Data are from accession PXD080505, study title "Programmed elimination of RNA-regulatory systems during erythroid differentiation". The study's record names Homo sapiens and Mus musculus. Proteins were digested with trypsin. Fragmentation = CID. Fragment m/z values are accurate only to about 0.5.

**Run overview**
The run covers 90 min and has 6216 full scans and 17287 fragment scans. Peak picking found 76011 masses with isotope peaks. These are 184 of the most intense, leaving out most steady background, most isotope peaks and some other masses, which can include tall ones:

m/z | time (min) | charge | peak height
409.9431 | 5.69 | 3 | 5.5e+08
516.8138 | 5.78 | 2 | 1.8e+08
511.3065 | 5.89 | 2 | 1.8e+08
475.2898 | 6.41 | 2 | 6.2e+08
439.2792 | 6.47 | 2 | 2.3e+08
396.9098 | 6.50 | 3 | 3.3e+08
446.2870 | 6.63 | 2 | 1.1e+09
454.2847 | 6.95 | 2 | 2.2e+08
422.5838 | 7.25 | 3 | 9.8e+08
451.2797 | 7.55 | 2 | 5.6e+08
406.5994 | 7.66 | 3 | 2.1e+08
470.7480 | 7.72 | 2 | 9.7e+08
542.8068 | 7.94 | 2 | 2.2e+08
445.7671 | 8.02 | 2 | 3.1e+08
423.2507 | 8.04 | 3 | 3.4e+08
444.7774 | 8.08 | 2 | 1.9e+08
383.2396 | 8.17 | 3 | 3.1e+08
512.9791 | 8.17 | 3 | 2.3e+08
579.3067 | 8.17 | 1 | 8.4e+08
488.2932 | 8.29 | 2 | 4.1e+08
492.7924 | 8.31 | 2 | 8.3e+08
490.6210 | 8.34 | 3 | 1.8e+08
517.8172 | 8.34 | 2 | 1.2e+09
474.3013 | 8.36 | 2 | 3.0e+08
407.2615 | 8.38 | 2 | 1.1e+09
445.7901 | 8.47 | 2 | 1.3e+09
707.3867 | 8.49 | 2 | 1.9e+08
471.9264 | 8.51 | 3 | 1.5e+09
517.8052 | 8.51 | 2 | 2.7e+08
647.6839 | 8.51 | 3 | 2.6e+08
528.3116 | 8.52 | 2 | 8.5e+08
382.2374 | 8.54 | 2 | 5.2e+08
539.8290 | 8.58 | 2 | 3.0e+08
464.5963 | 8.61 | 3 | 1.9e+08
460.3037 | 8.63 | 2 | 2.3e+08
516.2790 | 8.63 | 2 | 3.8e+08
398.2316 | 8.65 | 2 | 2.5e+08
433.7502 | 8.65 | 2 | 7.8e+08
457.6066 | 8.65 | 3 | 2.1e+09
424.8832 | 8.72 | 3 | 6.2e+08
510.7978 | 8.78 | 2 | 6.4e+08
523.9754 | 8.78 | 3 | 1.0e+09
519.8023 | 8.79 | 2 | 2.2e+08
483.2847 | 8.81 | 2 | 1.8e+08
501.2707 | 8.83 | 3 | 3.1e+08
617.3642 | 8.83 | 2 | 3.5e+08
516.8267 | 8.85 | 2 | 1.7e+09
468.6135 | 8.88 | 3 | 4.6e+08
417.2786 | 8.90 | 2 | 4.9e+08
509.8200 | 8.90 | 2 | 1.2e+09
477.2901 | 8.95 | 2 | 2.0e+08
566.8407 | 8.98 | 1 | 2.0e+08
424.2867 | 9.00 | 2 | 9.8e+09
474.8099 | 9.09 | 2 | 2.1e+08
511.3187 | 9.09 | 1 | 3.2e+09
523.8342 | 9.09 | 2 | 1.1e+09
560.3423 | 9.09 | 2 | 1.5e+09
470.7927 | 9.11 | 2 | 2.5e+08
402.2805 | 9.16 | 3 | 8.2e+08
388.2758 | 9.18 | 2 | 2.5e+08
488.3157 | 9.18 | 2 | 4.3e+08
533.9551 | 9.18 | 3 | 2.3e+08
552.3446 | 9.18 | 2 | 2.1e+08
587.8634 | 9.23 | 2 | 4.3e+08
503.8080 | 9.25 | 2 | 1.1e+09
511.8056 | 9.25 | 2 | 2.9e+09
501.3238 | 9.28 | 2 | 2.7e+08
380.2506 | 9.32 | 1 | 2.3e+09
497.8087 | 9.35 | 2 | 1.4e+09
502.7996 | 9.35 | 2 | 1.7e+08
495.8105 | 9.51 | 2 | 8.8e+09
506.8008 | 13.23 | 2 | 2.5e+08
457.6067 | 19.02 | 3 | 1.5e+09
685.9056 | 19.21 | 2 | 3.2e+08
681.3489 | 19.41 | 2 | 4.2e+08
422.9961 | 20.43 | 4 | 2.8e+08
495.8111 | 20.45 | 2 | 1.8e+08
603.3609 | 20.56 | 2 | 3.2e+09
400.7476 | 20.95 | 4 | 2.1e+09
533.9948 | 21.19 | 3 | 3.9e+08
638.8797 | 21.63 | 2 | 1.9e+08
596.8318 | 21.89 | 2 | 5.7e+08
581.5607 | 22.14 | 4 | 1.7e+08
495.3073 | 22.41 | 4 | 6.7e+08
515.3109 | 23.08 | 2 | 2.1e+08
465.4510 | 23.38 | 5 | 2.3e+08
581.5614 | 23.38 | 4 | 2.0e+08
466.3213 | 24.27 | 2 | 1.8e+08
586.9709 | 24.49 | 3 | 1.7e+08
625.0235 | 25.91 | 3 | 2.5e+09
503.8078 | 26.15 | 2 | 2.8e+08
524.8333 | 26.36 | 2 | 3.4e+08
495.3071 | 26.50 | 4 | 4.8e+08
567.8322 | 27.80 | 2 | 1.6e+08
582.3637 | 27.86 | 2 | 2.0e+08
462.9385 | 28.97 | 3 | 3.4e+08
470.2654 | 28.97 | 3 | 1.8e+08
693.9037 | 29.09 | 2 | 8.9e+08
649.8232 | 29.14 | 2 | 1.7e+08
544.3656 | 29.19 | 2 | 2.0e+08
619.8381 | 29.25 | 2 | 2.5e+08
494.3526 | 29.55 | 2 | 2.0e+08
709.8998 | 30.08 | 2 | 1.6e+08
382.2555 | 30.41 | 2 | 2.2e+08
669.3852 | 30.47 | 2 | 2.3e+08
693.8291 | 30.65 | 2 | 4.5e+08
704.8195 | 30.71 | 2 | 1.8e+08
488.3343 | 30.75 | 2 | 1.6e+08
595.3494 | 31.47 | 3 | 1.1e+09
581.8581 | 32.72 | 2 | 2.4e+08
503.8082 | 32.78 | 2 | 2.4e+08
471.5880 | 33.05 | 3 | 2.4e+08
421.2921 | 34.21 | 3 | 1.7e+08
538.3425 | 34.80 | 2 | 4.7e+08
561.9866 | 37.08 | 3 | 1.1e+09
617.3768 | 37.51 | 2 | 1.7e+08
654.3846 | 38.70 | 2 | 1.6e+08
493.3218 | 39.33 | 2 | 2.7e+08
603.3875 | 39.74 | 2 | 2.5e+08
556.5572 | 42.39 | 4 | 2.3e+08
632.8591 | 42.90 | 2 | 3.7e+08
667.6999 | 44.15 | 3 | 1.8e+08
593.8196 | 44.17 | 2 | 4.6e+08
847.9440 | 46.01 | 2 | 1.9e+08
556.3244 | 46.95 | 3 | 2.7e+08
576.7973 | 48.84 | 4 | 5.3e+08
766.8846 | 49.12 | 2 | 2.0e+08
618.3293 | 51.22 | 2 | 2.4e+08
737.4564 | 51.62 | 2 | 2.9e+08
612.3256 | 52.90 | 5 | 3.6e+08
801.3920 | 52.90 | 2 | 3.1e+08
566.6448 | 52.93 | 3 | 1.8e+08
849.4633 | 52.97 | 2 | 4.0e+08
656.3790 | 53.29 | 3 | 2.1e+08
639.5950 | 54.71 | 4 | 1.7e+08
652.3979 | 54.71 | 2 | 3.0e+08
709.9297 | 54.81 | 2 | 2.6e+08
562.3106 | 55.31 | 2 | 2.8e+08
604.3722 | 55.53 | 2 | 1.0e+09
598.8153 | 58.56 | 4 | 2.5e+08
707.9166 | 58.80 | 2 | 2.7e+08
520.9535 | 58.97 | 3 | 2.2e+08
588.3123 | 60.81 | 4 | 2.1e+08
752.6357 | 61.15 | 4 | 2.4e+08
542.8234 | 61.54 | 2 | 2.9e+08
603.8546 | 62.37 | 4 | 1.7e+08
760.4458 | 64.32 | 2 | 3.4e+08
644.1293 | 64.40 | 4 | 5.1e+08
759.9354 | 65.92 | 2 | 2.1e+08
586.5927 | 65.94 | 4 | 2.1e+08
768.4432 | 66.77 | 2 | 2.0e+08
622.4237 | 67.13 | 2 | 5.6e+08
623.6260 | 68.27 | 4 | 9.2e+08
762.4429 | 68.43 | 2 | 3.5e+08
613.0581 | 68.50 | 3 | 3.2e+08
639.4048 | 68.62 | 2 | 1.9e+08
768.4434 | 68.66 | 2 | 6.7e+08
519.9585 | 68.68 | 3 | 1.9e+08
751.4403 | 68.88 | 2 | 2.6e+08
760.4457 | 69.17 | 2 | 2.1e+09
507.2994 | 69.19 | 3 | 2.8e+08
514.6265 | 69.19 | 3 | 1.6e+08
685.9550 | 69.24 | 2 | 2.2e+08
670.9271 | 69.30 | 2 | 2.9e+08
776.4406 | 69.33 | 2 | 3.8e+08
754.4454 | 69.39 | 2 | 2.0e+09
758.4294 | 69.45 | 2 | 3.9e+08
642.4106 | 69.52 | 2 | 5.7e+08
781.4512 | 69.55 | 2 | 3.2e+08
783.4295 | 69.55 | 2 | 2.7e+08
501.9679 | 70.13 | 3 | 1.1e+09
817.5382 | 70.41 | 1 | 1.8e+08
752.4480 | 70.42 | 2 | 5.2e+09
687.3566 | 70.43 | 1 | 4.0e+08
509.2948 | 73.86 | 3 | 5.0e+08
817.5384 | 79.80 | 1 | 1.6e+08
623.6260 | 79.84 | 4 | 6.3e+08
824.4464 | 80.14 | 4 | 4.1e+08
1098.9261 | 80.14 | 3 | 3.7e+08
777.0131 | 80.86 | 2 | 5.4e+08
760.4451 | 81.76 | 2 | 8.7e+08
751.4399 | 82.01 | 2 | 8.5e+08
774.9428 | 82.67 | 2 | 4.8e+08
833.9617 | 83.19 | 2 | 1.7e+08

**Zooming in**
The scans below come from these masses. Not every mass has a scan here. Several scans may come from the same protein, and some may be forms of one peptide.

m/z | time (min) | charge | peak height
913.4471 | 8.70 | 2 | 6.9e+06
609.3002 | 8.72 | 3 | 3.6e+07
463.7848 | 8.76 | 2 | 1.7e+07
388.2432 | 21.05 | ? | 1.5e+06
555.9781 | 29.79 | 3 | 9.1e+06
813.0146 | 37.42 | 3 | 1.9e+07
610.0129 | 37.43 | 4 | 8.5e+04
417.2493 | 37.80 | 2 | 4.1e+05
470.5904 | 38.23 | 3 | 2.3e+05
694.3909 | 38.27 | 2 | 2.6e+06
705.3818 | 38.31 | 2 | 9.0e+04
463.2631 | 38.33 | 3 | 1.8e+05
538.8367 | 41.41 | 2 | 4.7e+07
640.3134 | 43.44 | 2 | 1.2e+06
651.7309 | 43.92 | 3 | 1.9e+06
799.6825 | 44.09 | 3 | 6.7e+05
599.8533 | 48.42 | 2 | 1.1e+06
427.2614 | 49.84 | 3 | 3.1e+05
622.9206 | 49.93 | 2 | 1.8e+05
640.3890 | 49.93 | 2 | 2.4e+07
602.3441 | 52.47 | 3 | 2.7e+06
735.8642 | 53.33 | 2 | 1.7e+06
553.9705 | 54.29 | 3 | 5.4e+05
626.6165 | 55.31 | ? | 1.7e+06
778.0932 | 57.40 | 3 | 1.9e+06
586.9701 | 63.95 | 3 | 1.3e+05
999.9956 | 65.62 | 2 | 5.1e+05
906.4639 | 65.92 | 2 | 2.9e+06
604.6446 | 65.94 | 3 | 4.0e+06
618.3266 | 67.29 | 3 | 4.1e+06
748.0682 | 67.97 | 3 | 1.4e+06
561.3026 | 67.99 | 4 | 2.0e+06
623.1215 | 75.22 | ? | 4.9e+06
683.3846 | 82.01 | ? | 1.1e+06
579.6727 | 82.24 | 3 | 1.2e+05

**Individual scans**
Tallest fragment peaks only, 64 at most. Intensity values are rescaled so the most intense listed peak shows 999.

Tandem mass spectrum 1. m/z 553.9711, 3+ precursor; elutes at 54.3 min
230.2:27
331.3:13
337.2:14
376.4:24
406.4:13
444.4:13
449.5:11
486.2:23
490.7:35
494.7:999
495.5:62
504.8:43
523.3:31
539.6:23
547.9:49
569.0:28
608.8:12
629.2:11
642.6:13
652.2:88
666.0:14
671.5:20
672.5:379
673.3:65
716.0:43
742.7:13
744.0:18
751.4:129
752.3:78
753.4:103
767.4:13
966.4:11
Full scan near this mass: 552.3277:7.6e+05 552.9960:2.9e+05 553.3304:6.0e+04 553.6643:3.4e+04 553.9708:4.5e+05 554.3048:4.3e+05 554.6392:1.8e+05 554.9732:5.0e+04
Annotation:
376.4  y1
494.7  y6++
504.8  b7++
523.3  y2
652.2  y3
672.5  b4
Call: (+229.16)-TLLDANEEFK(+229.16), carrying a sodium ion in place of a proton (+21.982 Da) at an undetermined site, probability 85%
Protein: Vesicle transport protein SEC20 (Bnip1, Q6QD59)

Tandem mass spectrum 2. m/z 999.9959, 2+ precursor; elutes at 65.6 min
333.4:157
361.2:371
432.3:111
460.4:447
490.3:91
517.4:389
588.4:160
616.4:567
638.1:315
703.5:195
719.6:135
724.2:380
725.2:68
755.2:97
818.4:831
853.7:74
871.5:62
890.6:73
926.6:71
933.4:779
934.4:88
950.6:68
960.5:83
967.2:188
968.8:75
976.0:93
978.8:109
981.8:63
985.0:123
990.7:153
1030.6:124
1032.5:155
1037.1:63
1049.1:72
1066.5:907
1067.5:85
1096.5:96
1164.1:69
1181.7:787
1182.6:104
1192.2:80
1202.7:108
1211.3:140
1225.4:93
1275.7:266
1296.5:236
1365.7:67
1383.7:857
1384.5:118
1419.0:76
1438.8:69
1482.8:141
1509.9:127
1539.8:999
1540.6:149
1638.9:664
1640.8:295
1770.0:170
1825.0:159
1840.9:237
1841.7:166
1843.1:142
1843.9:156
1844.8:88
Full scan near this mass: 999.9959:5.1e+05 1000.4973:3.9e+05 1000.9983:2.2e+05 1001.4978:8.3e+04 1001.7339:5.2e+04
Annotation:
333.4  a1
361.2  b1
432.3  a2
460.4  b2
490.3  y4
517.4  b3
588.4  a4
616.4  b4
703.5  b5
724.2  y6
725.2  y6 13C
818.4  b6
853.7  y7
933.4  b7
934.4  b7 13C
950.6  y8-NH3
1032.5  b8
1066.5  y9
1067.5  y9 13C
1181.7  y10
1182.6  y10 13C
1275.7  b10
1296.5  y11
1365.7  y12-H2O
1383.7  y12
1384.5  y12 13C
1438.8  b11
1482.8  y13
1509.9  b12
1539.8  y14
1540.6  y14 13C
1638.9  y15
1640.8  b13
1825.0  b15
Call: (+229.16)-MVGVSDDVNEYAMALR, probability 99%
Protein: E3 ubiquitin-protein ligase RNF123 (Rnf123, Q5XPI3)

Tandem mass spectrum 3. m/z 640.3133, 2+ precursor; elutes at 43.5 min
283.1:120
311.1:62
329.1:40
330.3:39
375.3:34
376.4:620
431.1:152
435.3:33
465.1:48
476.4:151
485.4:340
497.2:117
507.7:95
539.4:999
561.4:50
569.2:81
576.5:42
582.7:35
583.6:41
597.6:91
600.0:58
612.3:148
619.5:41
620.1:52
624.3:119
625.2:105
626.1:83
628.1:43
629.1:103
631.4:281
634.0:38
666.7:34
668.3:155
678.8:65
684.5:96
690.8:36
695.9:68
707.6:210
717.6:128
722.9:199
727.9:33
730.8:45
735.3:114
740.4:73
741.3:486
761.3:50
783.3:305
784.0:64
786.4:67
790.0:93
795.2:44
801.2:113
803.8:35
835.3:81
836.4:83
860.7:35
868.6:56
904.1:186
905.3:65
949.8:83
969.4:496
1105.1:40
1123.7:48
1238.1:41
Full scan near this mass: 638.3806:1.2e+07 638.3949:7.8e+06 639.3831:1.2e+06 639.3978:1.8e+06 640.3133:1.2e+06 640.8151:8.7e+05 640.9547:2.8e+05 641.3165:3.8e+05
Annotation:
283.1  a2
311.1  b2
376.4  y1
476.4  y5-H2O++
485.4  y5++
497.2  b3
539.4  y2
612.3  b4
631.4  prec-H2O++
668.3  y3
741.3  b5
783.3  y4
969.4  y5
Call: FYWDEYK(+229.16), probability 95%
Protein: E3 ubiquitin-protein ligase RNF123 (Rnf123, Q5XPI3)

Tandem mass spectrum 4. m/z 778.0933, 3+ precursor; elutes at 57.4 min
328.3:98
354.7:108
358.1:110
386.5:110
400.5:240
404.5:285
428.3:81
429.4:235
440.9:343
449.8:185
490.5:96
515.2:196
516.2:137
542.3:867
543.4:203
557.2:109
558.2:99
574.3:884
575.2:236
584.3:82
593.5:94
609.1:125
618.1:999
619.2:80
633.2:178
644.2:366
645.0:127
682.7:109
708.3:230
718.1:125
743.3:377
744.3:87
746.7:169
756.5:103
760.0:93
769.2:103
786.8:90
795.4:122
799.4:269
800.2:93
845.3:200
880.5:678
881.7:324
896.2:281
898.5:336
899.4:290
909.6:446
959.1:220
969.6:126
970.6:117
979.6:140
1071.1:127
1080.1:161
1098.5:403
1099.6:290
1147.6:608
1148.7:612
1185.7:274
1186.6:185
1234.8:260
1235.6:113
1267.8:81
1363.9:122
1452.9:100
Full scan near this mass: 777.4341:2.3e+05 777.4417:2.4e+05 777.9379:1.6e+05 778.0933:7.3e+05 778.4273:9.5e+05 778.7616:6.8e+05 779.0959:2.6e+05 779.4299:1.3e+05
Annotation:
358.1  b1
429.4  b2
440.9  y7++
490.5  y8++
515.2  y4
542.3  b3
543.4  b3 13C
574.3  y10++
584.3  b9-H2O++
593.5  b9++
618.1  y11++
644.2  y5
682.7  y12++
718.1  y13++ or b12-H2O++
743.3  y6
744.3  y6 13C
795.4  b13++
799.4  b5
800.2  b5 13C
845.3  b14++
880.5  y7
881.7  y7 13C
896.2  y16++
898.5  b6
909.6  b15++
959.1  b16++
969.6  b7
979.6  y8
1098.5  b8
1099.6  b8 13C
1147.6  y10
1185.7  b9
1186.6  b9 13C
1234.8  y11
1363.9  y12
1452.9  b12
Call: (+229.16)-QALPC(+57.02)VAESPAVHVEVLQR, probability 99%
Protein: Pachytene checkpoint protein 2 homolog (Trip13, Q3UA06)

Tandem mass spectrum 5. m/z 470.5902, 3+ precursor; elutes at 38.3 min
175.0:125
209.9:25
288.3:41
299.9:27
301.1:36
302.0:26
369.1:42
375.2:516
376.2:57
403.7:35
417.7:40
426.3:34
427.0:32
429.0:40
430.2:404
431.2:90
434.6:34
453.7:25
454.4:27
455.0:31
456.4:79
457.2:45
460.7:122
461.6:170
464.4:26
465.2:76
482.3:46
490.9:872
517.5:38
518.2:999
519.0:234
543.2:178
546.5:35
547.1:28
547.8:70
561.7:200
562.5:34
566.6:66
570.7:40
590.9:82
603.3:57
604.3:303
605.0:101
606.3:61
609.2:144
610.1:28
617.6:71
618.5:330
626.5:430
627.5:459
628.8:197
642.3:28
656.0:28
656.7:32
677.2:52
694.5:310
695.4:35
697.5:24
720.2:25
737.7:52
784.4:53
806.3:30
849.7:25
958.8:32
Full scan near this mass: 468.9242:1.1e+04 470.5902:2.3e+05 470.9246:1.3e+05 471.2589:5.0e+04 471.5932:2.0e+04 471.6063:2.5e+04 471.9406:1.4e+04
Annotation:
175.0  y1
301.1  b1
375.2  y3
376.2  y3 13C
430.2  b2
431.2  b2 13C
490.9  y9++
518.2  b8++
543.2  b3
561.7  b9++
609.2  b10-H2O++ or y6-NH3
618.5  b10++
784.4  b5
Call: (+229.16)-AELLQGGDSLR with a sodium ion in place of a proton (+21.982 Da); the site is not settled, probability 90%
Protein: Vesicle transport protein SEC20 (Bnip1, Q6QD59)

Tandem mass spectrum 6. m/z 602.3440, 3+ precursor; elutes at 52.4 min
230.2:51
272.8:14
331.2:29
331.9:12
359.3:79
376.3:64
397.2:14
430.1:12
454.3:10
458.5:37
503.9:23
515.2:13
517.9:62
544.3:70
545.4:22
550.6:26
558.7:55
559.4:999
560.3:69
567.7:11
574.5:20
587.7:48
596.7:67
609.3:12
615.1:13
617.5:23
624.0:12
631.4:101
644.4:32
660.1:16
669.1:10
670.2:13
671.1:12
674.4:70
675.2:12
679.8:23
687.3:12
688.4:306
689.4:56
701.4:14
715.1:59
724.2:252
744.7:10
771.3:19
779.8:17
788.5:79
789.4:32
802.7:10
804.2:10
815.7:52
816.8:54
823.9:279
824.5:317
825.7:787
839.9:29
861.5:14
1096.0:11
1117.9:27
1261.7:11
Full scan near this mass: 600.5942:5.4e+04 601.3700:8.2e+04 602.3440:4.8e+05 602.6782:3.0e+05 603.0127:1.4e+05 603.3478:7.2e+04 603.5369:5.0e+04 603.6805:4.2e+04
Annotation: none made
Call: unidentified

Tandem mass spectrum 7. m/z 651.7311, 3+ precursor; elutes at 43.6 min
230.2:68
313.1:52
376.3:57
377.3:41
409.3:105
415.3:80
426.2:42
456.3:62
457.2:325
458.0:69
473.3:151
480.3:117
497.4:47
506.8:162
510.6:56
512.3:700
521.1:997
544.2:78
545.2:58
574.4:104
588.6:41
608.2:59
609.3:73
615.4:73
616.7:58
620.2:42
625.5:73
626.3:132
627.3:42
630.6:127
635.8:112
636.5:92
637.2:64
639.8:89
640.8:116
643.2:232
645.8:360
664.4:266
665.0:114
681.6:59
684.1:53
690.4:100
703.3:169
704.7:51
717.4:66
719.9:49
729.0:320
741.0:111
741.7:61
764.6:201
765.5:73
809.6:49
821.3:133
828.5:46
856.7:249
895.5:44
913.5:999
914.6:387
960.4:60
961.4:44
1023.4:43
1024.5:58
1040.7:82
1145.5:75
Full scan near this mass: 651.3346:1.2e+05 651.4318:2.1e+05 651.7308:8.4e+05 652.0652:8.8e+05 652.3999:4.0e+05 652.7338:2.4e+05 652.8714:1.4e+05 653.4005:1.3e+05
Annotation:
313.1  b3
376.3  y1
426.2  b4
456.3  y2-NH3
457.2  y6++
473.3  y2
480.3  b5-NH3 or y9-H2O+++
497.4  b5
521.1  b8++
574.4  y3
608.2  b6-H2O
626.3  b6
627.3  b6 13C
635.8  y7++
645.8  prec-H2O+++
664.4  y8++
690.4  b11++
703.3  y4
719.9  y9-H2O++
729.0  y9++
741.0  b12++
764.6  y10++
821.3  y11++
856.7  y12++
895.5  y6-H2O
913.5  y6
914.6  y6 13C
1040.7  b8
Call: QLALAEGK(+229.16)PIETPK(+229.16), probability 99%
Protein: Methionine--tRNA ligase, cytoplasmic (Mars1, Q68FL6)

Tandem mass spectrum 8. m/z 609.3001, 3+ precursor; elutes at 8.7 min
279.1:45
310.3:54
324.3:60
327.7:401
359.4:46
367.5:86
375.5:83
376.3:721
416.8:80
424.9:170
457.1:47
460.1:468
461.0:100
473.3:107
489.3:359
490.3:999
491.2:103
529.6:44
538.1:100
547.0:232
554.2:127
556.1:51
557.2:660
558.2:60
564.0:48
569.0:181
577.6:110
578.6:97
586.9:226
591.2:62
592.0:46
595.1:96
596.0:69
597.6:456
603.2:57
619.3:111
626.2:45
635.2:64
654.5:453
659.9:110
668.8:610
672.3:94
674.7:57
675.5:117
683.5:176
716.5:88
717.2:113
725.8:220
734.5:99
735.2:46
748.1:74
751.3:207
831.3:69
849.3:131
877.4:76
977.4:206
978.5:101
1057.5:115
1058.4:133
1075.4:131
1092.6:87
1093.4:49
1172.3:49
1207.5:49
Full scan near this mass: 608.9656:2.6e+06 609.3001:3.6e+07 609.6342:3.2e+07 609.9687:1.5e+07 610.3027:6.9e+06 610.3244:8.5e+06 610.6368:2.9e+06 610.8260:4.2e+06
Annotation:
310.3  y3++
327.7  b4++
376.3  y1
424.9  b6++
460.1  b2
461.0  b2 13C
473.3  y2-NH3
489.3  b7++
490.3  y2
491.2  y2 13C
547.0  b8++
557.2  b3
558.2  b3 13C
586.9  y8++
603.2  prec-H2O+++
619.3  y3
635.2  y9++
659.9  b10-H2O++
668.8  b10++
674.7  y10-H2O++
725.8  b11++
734.5  y4
751.3  b5
831.3  y5-H2O
849.3  y5
977.4  b7
1057.5  y7-H2O
1058.4  y7-NH3
1075.4  y7
1092.6  b8
1093.4  b8 13C
1207.5  b9
Call: (+229.16)-DDPPPPEDDENK(+229.16), probability 99%
Protein: S-phase kinase-associated protein 1 (Skp1, Q9WTX5)

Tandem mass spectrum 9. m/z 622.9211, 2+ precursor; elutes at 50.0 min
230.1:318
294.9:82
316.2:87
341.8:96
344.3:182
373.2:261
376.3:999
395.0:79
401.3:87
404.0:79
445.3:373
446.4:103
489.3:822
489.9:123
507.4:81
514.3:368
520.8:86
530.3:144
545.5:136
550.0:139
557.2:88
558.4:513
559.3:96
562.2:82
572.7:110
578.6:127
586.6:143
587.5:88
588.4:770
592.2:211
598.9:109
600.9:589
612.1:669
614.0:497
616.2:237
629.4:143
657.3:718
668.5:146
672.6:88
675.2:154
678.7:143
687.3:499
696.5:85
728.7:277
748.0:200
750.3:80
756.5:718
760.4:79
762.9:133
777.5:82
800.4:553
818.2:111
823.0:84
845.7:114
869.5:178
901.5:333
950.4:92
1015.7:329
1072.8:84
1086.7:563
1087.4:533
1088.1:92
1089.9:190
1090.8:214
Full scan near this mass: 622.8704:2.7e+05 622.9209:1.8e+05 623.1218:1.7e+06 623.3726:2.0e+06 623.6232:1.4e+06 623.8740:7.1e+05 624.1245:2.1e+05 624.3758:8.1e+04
Annotation:
316.2  a1
344.3  b1
376.3  y1
445.3  b2
446.4  b2 13C
489.3  y2
530.3  a3
558.4  b3
559.3  b3 13C
588.4  y3
614.0  prec-H2O++
657.3  b4
687.3  y4
756.5  b5
800.4  y5
869.5  b6
901.5  y6
Call: (+229.16)-NTLVVIK(+229.16), probability 99%
Protein: tRNA (32-2'-O)-methyltransferase regulator THADA (Thada, A8C756)

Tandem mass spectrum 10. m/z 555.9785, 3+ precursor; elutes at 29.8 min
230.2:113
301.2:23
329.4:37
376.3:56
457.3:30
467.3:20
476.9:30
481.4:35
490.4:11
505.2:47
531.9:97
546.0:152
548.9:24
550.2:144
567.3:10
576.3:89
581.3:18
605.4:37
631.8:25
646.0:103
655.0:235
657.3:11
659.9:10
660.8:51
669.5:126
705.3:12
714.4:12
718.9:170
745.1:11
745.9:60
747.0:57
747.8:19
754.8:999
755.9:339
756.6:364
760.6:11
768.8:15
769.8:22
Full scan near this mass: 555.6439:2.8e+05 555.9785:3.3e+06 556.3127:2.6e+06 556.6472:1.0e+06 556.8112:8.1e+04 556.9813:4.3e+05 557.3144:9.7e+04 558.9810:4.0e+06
Annotation:
376.3  y1
457.3  b2
548.9  y7++
550.2  prec-H2O+++
646.0  b9++
Call: (+229.16)-NLIYDNVDNK(+229.16), probability 90%
Protein: Plakophilin-3 (Pkp3, Q9QY23)

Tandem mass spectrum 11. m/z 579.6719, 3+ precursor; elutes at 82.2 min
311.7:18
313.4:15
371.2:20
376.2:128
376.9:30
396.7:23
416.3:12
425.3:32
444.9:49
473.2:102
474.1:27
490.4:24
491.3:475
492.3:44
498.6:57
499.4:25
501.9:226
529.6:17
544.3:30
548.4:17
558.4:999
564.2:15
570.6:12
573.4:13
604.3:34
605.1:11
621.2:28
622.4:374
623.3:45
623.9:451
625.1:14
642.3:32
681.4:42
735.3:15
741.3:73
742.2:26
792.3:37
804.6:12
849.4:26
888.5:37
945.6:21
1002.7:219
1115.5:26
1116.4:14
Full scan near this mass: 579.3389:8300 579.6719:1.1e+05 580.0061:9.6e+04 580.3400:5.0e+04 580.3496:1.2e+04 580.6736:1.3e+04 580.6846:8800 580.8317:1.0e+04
Annotation:
376.2  y1
396.7  y5++
425.3  y6++
444.9  b6++
473.2  b7++ or y2-H2O
491.3  y2
492.3  y2 13C
498.6  y7++
501.9  b8++
558.4  b9++
604.3  y3-H2O
605.1  y3-H2O 13C
622.4  y3
623.3  y3 13C
623.9  b10++
642.3  b4
681.4  b11++
741.3  b5
742.2  b5 13C
792.3  y5
849.4  y6
888.5  b6
945.6  b7
1002.7  b8
1115.5  b9
1116.4  b9 13C
Call: (+229.16)-GELIVFGGLMDK(+229.16), probability 99%
Protein: F-box only protein 42 (Fbxo42, Q6PDJ6)

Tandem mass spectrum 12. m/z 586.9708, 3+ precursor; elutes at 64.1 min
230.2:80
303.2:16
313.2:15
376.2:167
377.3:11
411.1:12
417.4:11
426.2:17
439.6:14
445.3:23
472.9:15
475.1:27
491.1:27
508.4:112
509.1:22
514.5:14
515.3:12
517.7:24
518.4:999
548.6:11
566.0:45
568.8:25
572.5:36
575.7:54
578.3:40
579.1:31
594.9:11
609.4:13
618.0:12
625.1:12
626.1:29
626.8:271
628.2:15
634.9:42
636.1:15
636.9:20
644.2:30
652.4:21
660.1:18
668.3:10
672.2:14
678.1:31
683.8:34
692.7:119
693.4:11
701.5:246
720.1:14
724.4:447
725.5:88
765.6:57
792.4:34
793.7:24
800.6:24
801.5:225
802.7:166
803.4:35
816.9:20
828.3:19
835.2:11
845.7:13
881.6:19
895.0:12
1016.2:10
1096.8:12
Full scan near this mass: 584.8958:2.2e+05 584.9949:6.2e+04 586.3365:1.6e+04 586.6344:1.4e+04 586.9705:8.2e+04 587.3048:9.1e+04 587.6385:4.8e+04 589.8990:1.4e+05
Annotation:
376.2  y1
377.3  y1 13C
508.4  b2
518.4  y6++
626.8  y8++
692.7  b9++
724.4  b4
Call: (+229.16)-YDTDFYVLDK(+229.16), carrying a sodium ion in place of a proton (+21.982 Da) at an undetermined site, probability 90%
Protein: Aspartate--tRNA ligase, cytoplasmic (Dars1, Q922B2)

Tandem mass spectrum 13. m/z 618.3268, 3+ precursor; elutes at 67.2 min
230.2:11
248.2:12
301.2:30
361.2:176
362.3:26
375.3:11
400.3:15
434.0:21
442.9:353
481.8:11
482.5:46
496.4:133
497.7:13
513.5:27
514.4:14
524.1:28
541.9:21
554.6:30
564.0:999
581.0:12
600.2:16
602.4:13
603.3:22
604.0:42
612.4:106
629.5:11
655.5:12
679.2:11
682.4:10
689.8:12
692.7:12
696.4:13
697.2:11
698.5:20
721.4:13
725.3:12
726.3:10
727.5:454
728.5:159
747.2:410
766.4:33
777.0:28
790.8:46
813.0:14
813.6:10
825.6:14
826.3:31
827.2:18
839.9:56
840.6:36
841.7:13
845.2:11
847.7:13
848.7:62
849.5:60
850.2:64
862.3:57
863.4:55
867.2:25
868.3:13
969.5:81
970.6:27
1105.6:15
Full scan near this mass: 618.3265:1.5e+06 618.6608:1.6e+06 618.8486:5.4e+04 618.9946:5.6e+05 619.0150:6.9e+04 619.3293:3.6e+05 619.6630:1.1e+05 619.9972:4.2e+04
Annotation:
301.2  b1
361.2  y3
362.3  y3 13C
442.9  y8++
496.4  b3-NH3
513.5  b3
564.0  y10++
604.0  b10-H2O++
612.4  b4
727.5  b5 or y13++
747.2  b12++
777.0  y14++
839.9  b14++
969.5  b7
970.6  b7 13C
Call: (+229.16)-AVLVDLEPGTMDSVR, carrying a sodium ion in place of a proton (+21.982 Da) at an undetermined site, probability 90%
Protein: Tubulin beta-4B chain (Tubb4b, P68372) (or a close relative)

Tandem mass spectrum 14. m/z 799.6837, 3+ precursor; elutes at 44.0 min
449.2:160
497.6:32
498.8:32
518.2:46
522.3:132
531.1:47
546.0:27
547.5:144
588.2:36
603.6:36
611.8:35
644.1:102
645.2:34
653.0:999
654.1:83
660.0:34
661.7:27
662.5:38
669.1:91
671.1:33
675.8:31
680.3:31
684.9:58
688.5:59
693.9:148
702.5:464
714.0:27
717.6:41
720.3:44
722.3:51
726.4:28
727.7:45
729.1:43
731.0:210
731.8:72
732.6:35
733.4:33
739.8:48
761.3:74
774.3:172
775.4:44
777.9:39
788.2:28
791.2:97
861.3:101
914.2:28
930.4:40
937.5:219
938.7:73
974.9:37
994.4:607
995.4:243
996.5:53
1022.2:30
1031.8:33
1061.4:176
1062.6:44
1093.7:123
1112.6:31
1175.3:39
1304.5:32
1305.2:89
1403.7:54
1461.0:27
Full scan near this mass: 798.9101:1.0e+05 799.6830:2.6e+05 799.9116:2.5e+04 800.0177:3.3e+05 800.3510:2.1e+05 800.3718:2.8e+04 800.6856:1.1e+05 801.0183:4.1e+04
Annotation:
449.2  y4
497.6  y9++
547.5  y10++
611.8  y11++
644.1  b9-H2O++
653.0  b9++
669.1  y12++
702.5  b10++
731.0  b11++
774.3  y7
775.4  y7 13C
861.3  b5
930.4  b6-H2O
937.5  y8
938.7  y8 13C
974.9  b15++
994.4  y9
995.4  y9 13C
1061.4  b7
1062.6  b7 13C
1093.7  y10
1304.5  b9
1403.7  b10
Call: (+229.16)-EDEEESLNEVGYD(-18.01)DIGGC(+57.02)R, probability 55%; (+229.16)-EDEEESLNEVGYDD(-18.01)IGGC(+57.02)R, probability 35%
The fragments leave the site open.
Protein: Transitional endoplasmic reticulum ATPase (Vcp, Q01853)

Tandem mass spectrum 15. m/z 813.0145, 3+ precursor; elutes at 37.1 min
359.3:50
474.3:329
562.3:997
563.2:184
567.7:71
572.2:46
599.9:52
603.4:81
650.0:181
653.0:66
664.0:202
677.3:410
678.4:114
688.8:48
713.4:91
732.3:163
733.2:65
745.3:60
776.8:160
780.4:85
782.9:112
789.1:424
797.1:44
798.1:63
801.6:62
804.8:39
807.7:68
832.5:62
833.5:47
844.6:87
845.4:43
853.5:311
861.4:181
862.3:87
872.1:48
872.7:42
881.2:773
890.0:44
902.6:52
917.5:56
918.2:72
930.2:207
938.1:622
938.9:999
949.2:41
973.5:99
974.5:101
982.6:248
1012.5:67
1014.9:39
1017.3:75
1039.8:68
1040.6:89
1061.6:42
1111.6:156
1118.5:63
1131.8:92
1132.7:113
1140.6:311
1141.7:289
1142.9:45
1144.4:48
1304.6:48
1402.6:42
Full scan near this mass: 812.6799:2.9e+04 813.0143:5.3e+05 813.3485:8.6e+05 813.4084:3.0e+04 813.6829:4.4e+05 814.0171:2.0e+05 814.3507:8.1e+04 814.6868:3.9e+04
Annotation:
359.3  b1
474.3  b2
562.3  y5
563.2  y5 13C
603.4  b3
664.0  b9++
677.3  y6
678.4  y6 13C
688.8  y12++
713.4  b10++
732.3  b4
733.2  b4 13C
745.3  y13++
789.1  y14++
844.6  y15-H2O++
853.5  y15++
861.4  b5
862.3  b5 13C
881.2  b13++
938.1  b14++
973.5  y17-H2O++
982.6  y17++
1012.5  y9
1061.6  b7
1111.6  y10
Call: (+229.16)-EDEEESLNEVGYDDIGGC(+57.02)R plus a sodium ion in place of a proton (+21.982 Da), site not determined, probability 90%
Protein: Transitional endoplasmic reticulum ATPase (Vcp, Q01853)

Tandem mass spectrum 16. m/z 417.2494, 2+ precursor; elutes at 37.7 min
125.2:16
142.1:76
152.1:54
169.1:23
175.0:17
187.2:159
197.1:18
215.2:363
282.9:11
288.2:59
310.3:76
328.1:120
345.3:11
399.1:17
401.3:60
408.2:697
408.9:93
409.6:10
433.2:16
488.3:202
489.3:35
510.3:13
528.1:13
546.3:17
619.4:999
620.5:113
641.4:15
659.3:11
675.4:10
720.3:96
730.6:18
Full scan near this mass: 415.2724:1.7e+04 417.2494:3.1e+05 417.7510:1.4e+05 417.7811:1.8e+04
Annotation:
187.2  a2
215.2  b2
288.2  y2
310.3  y5++
328.1  b3-H2O
401.3  y3
408.2  prec-H2O++
433.2  b4
488.3  y4
489.3  y4 13C
546.3  b5
619.4  y5
620.5  y5 13C
720.3  y6
Call: LTMSILR, probability 99%
Protein: E3 ubiquitin-protein ligase RNF123 (Rnf123, Q5XPI3)

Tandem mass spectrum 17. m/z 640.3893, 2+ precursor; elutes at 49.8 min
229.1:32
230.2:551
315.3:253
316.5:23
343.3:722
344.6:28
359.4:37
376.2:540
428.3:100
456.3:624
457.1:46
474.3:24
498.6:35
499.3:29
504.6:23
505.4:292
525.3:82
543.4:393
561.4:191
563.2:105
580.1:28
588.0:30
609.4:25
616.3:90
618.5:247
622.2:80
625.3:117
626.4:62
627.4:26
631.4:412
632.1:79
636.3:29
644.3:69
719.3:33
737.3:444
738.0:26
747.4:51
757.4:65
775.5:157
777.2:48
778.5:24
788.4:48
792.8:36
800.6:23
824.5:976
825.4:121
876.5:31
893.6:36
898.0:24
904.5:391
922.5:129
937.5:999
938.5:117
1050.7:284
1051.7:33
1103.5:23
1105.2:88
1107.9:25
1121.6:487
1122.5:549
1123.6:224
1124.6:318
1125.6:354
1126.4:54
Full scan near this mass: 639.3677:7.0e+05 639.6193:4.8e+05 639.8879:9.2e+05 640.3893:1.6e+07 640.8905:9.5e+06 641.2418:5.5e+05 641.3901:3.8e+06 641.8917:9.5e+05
Annotation:
315.3  a1
343.3  b1
359.4  y1-NH3
376.2  y1
428.3  a2
456.3  b2
457.1  b2 13C
505.4  y2
525.3  b3-H2O
543.4  b3
631.4  prec-H2O++
636.3  y3
644.3  b4
737.3  y4
757.4  b5-H2O
775.5  b5
824.5  y5
825.4  y5 13C
876.5  a6
904.5  b6
937.5  y6
938.5  y6 13C
Call: (+229.16)-LLSTMEK(+229.16), probability 99%
Protein: E3 ubiquitin-protein ligase RNF123 (Rnf123, Q5XPI3)

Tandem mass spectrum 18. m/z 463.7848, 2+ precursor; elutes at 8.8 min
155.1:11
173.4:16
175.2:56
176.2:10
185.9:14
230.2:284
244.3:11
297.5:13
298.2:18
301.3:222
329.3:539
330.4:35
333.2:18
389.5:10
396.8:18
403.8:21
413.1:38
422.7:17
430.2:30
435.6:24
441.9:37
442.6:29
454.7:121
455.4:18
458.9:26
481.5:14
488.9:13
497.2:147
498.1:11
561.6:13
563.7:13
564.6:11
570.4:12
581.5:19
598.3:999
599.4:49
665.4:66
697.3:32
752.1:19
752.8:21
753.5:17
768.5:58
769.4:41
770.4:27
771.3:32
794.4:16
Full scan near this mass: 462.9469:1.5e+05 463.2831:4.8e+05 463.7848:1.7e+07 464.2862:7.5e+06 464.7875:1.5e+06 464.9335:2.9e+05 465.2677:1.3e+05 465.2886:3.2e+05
Annotation:
175.2  y1
301.3  a1
329.3  b1
413.1  y4-NH3
430.2  y4
454.7  prec-H2O++
497.2  b3
498.1  b3 13C
598.3  y6
599.4  y6 13C
665.4  b5
Call: (+229.16)-VPAPASR, probability 90%
Protein: Rho guanine nucleotide exchange factor 1 (Arhgef1, Q61210)

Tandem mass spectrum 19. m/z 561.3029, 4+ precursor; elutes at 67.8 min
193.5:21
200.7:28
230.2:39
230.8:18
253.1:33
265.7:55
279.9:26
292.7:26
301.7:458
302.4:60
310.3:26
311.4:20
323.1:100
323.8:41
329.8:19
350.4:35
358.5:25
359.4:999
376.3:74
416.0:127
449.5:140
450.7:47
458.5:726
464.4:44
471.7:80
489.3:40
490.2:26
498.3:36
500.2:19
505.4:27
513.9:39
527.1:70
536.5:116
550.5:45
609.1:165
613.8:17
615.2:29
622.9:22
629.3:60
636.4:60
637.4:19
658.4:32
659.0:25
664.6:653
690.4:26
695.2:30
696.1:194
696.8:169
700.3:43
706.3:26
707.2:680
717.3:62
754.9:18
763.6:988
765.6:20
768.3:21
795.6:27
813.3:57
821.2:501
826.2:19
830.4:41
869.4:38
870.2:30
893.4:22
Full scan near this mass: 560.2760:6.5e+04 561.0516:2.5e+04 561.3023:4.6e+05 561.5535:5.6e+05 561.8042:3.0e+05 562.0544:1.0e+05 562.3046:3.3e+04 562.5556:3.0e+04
Annotation:
301.7  b3++
359.4  b4++
376.3  y1
416.0  b5++
458.5  y5++
489.3  y2
513.9  b7++
609.1  y7++
636.4  y3
637.4  y3 13C
658.4  y8++
664.6  b9++
700.3  b4-NH3
707.2  y9++
717.3  b4
763.6  y10++
821.2  y11++
830.4  b5
Call: (+229.16)-RTDDIPVWDQEFLK(+229.16) with a sodium ion in place of a proton (+21.982 Da) (unlocalised), probability 90%
Protein: S-phase kinase-associated protein 1 (Skp1, Q9WTX5)

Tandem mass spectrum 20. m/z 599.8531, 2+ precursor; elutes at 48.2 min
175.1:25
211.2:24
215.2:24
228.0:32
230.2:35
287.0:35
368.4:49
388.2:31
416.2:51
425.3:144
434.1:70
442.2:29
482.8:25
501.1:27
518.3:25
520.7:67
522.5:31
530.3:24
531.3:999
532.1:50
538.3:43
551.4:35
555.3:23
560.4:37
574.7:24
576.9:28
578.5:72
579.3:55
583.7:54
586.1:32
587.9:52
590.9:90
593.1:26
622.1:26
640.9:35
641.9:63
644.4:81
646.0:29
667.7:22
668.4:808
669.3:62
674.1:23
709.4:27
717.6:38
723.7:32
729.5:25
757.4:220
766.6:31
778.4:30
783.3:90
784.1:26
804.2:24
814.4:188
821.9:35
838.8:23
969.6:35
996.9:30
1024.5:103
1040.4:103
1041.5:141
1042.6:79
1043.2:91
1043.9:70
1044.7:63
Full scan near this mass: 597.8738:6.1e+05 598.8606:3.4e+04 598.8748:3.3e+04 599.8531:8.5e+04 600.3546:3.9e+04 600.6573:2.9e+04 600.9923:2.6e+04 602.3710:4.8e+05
Annotation:
175.1  y1
388.2  a2
416.2  b2
425.3  y4-NH3
442.2  y4
531.3  b3
532.1  b3 13C
538.3  y5-NH3
555.3  y5
590.9  prec-H2O++
644.4  b4
668.4  y6
669.3  y6 13C
757.4  b5
783.3  y7
784.1  y7 13C
814.4  b6
1024.5  b8
Call: (+229.16)-GEDILGPLR, probability 99%
Protein: Methionine--tRNA ligase, cytoplasmic (Mars1, Q68FL6)

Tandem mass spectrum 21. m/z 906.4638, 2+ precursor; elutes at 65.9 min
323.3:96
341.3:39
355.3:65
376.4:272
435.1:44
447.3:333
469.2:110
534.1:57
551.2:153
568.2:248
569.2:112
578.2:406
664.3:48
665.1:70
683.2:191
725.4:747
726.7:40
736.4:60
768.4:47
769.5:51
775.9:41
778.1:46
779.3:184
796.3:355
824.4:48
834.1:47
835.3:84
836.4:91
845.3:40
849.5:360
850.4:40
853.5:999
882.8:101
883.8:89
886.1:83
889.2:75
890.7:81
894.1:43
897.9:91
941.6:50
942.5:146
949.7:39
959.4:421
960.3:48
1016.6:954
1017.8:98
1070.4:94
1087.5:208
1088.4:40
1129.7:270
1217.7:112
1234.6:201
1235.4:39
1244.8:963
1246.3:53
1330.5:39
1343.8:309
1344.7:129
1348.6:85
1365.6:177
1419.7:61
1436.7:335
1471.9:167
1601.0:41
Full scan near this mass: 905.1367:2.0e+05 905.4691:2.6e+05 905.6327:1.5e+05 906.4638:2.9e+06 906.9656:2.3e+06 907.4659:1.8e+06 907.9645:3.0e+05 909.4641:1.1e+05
Annotation:
323.3  b3-H2O
341.3  b3
376.4  y1
447.3  y2
469.2  b4
551.2  b5-NH3
568.2  b5
569.2  b5 13C
578.2  y3
683.2  b6
725.4  y4
736.4  y10++
768.4  a7
779.3  b7-NH3
796.3  b7
835.3  y5-H2O
836.4  y5-NH3
849.5  y12++
853.5  y5
941.6  b8-H2O
942.5  b8-NH3
959.4  b8
960.3  b8 13C
1016.6  y6
1017.8  y6 13C
1070.4  b9-NH3
1087.5  b9
1088.4  b9 13C
1129.7  y7
1217.7  b10-NH3
1234.6  b10
1235.4  b10 13C
1244.8  y8
1343.8  y9
1344.7  y9 13C
1348.6  b11-NH3
1365.6  b11
1419.7  b12-NH3
1436.7  b12
1471.9  y10
1601.0  y11
Call: NPEQVDLYQFMAK(+229.16), probability 99%
Protein: Methionine--tRNA ligase, cytoplasmic (Mars1, Q68FL6)

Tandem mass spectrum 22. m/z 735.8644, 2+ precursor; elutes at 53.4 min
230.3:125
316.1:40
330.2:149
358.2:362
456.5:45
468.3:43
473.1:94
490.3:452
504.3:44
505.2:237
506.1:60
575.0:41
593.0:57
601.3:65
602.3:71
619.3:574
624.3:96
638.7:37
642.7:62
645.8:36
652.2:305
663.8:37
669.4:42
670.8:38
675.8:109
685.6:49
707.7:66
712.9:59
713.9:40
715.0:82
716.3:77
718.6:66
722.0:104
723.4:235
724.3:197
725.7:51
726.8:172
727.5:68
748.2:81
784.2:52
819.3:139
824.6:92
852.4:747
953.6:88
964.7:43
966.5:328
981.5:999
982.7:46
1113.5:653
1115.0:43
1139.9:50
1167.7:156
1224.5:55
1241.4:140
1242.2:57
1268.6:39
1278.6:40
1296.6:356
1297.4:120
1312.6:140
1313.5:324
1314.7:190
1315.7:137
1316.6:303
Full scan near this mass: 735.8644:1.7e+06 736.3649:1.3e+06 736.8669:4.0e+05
Annotation:
330.2  a1
358.2  b1
490.3  y3
505.2  b2
506.1  b2 13C
601.3  y4-H2O
602.3  y4-NH3
619.3  y4
624.3  a3
652.2  b3
723.4  b4
726.8  prec-H2O++
748.2  y5
819.3  y6
852.4  b5
966.5  y7
981.5  b6
1113.5  y8
1167.7  b7
1268.6  a8
1278.6  b8-H2O
1296.6  b8
Call: (+229.16)-QFFAEEWER, probability 99%
Protein: Trafficking protein, kinesin binding 2 (Trak2, Q6P9N8)

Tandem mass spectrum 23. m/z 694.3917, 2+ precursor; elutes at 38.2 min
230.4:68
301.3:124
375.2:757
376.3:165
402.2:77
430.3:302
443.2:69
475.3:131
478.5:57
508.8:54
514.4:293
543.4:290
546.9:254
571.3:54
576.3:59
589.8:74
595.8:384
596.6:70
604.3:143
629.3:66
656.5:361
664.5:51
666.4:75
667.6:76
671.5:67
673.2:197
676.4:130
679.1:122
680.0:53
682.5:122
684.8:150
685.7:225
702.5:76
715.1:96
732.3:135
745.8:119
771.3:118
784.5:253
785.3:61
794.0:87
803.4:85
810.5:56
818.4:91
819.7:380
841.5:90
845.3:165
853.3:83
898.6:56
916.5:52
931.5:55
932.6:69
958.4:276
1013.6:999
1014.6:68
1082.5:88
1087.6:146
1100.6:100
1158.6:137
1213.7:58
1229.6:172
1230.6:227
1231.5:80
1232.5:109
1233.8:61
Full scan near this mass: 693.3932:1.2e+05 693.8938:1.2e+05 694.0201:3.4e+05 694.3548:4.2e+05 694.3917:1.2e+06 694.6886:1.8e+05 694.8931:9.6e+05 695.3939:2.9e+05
Relative to scan 5, the neutral mass is about 21.98 Da lighter. Shared peaks include scan 5's b1, b2, b3, b5 and y3.
Annotation:
301.3  b1
375.2  y3
376.3  y3 13C
402.2  a2
430.3  b2
543.4  b3
604.3  y6
656.5  b4
685.7  prec-H2O++
732.3  y7
784.5  b5
785.3  b5 13C
841.5  b6
845.3  y8
898.6  b7
958.4  y9
1013.6  b8
1014.6  b8 13C
1082.5  b9-H2O
1087.6  y10
1100.6  b9
1213.7  b10
Call: (+229.16)-AELLQGGDSLR, probability 99%
Protein: Vesicle transport protein SEC20 (Bnip1, Q6QD59)

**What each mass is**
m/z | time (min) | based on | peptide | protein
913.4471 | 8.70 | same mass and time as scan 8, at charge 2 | (+229.16)-DDPPPPEDDENK(+229.16) | Skp1
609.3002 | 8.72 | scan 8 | (+229.16)-DDPPPPEDDENK(+229.16) | Skp1
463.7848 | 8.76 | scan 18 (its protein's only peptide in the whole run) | (+229.16)-VPAPASR | Arhgef1 (rests on one peptide)
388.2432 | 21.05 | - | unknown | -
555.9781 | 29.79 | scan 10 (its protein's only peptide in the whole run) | (+229.16)-NLIYDNVDNK(+229.16) | Pkp3 (rests on one peptide)
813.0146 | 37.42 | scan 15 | (+229.16)-EDEEESLNEVGYDDIGGC(+57.02)R + a sodium ion in place of a proton (+21.982 Da) (site open) | Vcp
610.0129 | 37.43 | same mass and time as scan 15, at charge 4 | (+229.16)-EDEEESLNEVGYDDIGGC(+57.02)R with a sodium ion in place of a proton (+21.982 Da) (unlocalised) | Vcp
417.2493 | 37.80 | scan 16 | LTMSILR | Rnf123
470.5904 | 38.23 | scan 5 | (+229.16)-AELLQGGDSLR, carrying a sodium ion in place of a proton (+21.982 Da) at an undetermined site | Bnip1
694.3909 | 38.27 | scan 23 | (+229.16)-AELLQGGDSLR | Bnip1
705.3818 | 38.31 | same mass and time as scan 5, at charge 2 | (+229.16)-AELLQGGDSLR plus a sodium ion in place of a proton (+21.982 Da), site not determined | Bnip1
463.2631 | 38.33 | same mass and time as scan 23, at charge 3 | (+229.16)-AELLQGGDSLR | Bnip1
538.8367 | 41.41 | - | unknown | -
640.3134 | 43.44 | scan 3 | FYWDEYK(+229.16) | Rnf123
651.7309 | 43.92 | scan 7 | QLALAEGK(+229.16)PIETPK(+229.16) | Mars1
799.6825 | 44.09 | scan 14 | (+229.16)-EDEEESLNEVGYD(-18.01)DIGGC(+57.02)R (site uncertain) | Vcp
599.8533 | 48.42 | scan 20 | (+229.16)-GEDILGPLR | Mars1
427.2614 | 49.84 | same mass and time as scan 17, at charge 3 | (+229.16)-LLSTMEK(+229.16) | Rnf123
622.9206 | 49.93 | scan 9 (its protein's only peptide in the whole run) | (+229.16)-NTLVVIK(+229.16) | Thada (rests on one peptide)
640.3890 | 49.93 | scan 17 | (+229.16)-LLSTMEK(+229.16) | Rnf123
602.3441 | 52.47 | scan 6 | unknown | -
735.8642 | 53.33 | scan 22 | (+229.16)-QFFAEEWER | Trak2
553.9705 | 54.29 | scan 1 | (+229.16)-TLLDANEEFK(+229.16) with a sodium ion in place of a proton (+21.982 Da) (unlocalised) | Bnip1
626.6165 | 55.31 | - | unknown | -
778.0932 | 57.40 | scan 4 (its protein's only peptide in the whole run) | (+229.16)-QALPC(+57.02)VAESPAVHVEVLQR | Trip13 (rests on one peptide)
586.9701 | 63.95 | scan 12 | (+229.16)-YDTDFYVLDK(+229.16) with a sodium ion in place of a proton (+21.982 Da) (unlocalised) | Dars1
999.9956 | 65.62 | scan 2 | (+229.16)-MVGVSDDVNEYAMALR | Rnf123
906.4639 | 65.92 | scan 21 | NPEQVDLYQFMAK(+229.16) | Mars1
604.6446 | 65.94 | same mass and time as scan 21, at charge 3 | NPEQVDLYQFMAK(+229.16) | Mars1
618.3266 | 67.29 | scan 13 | (+229.16)-AVLVDLEPGTMDSVR with a sodium ion in place of a proton (+21.982 Da); the site is not settled | Tubb4b (or a close relative)
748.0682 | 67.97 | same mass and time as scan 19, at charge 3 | (+229.16)-RTDDIPVWDQEFLK(+229.16) with a sodium ion in place of a proton (+21.982 Da) (unlocalised) | Skp1
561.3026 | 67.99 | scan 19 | (+229.16)-RTDDIPVWDQEFLK(+229.16), carrying a sodium ion in place of a proton (+21.982 Da) at an undetermined site | Skp1
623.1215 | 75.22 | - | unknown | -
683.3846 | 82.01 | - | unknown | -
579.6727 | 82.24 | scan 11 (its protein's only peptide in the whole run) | (+229.16)-GELIVFGGLMDK(+229.16) | Fbxo42 (rests on one peptide)

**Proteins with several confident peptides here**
- Scans 1, 5 and 23: 2 peptides of Vesicle transport protein SEC20 (Bnip1, Q6QD59). These scans cover residues 112-122 and 169-178 of its 228 residues.
- Scans 2, 3, 16 and 17: 4 peptides of E3 ubiquitin-protein ligase RNF123 (Rnf123, Q5XPI3). These scans cover residues 407-413, 567-573, 698-704 and 769-784 of its 1314 residues.
- Scans 7, 20 and 21: 3 peptides of Methionine--tRNA ligase, cytoplasmic (Mars1, Q68FL6). These scans cover residues 110-118, 544-556 and 884-897 of its 902 residues.
- Scans 8 and 19: 2 peptides of S-phase kinase-associated protein 1 (Skp1, Q9WTX5). These scans cover residues 67-78 and 81-94 of its 163 residues.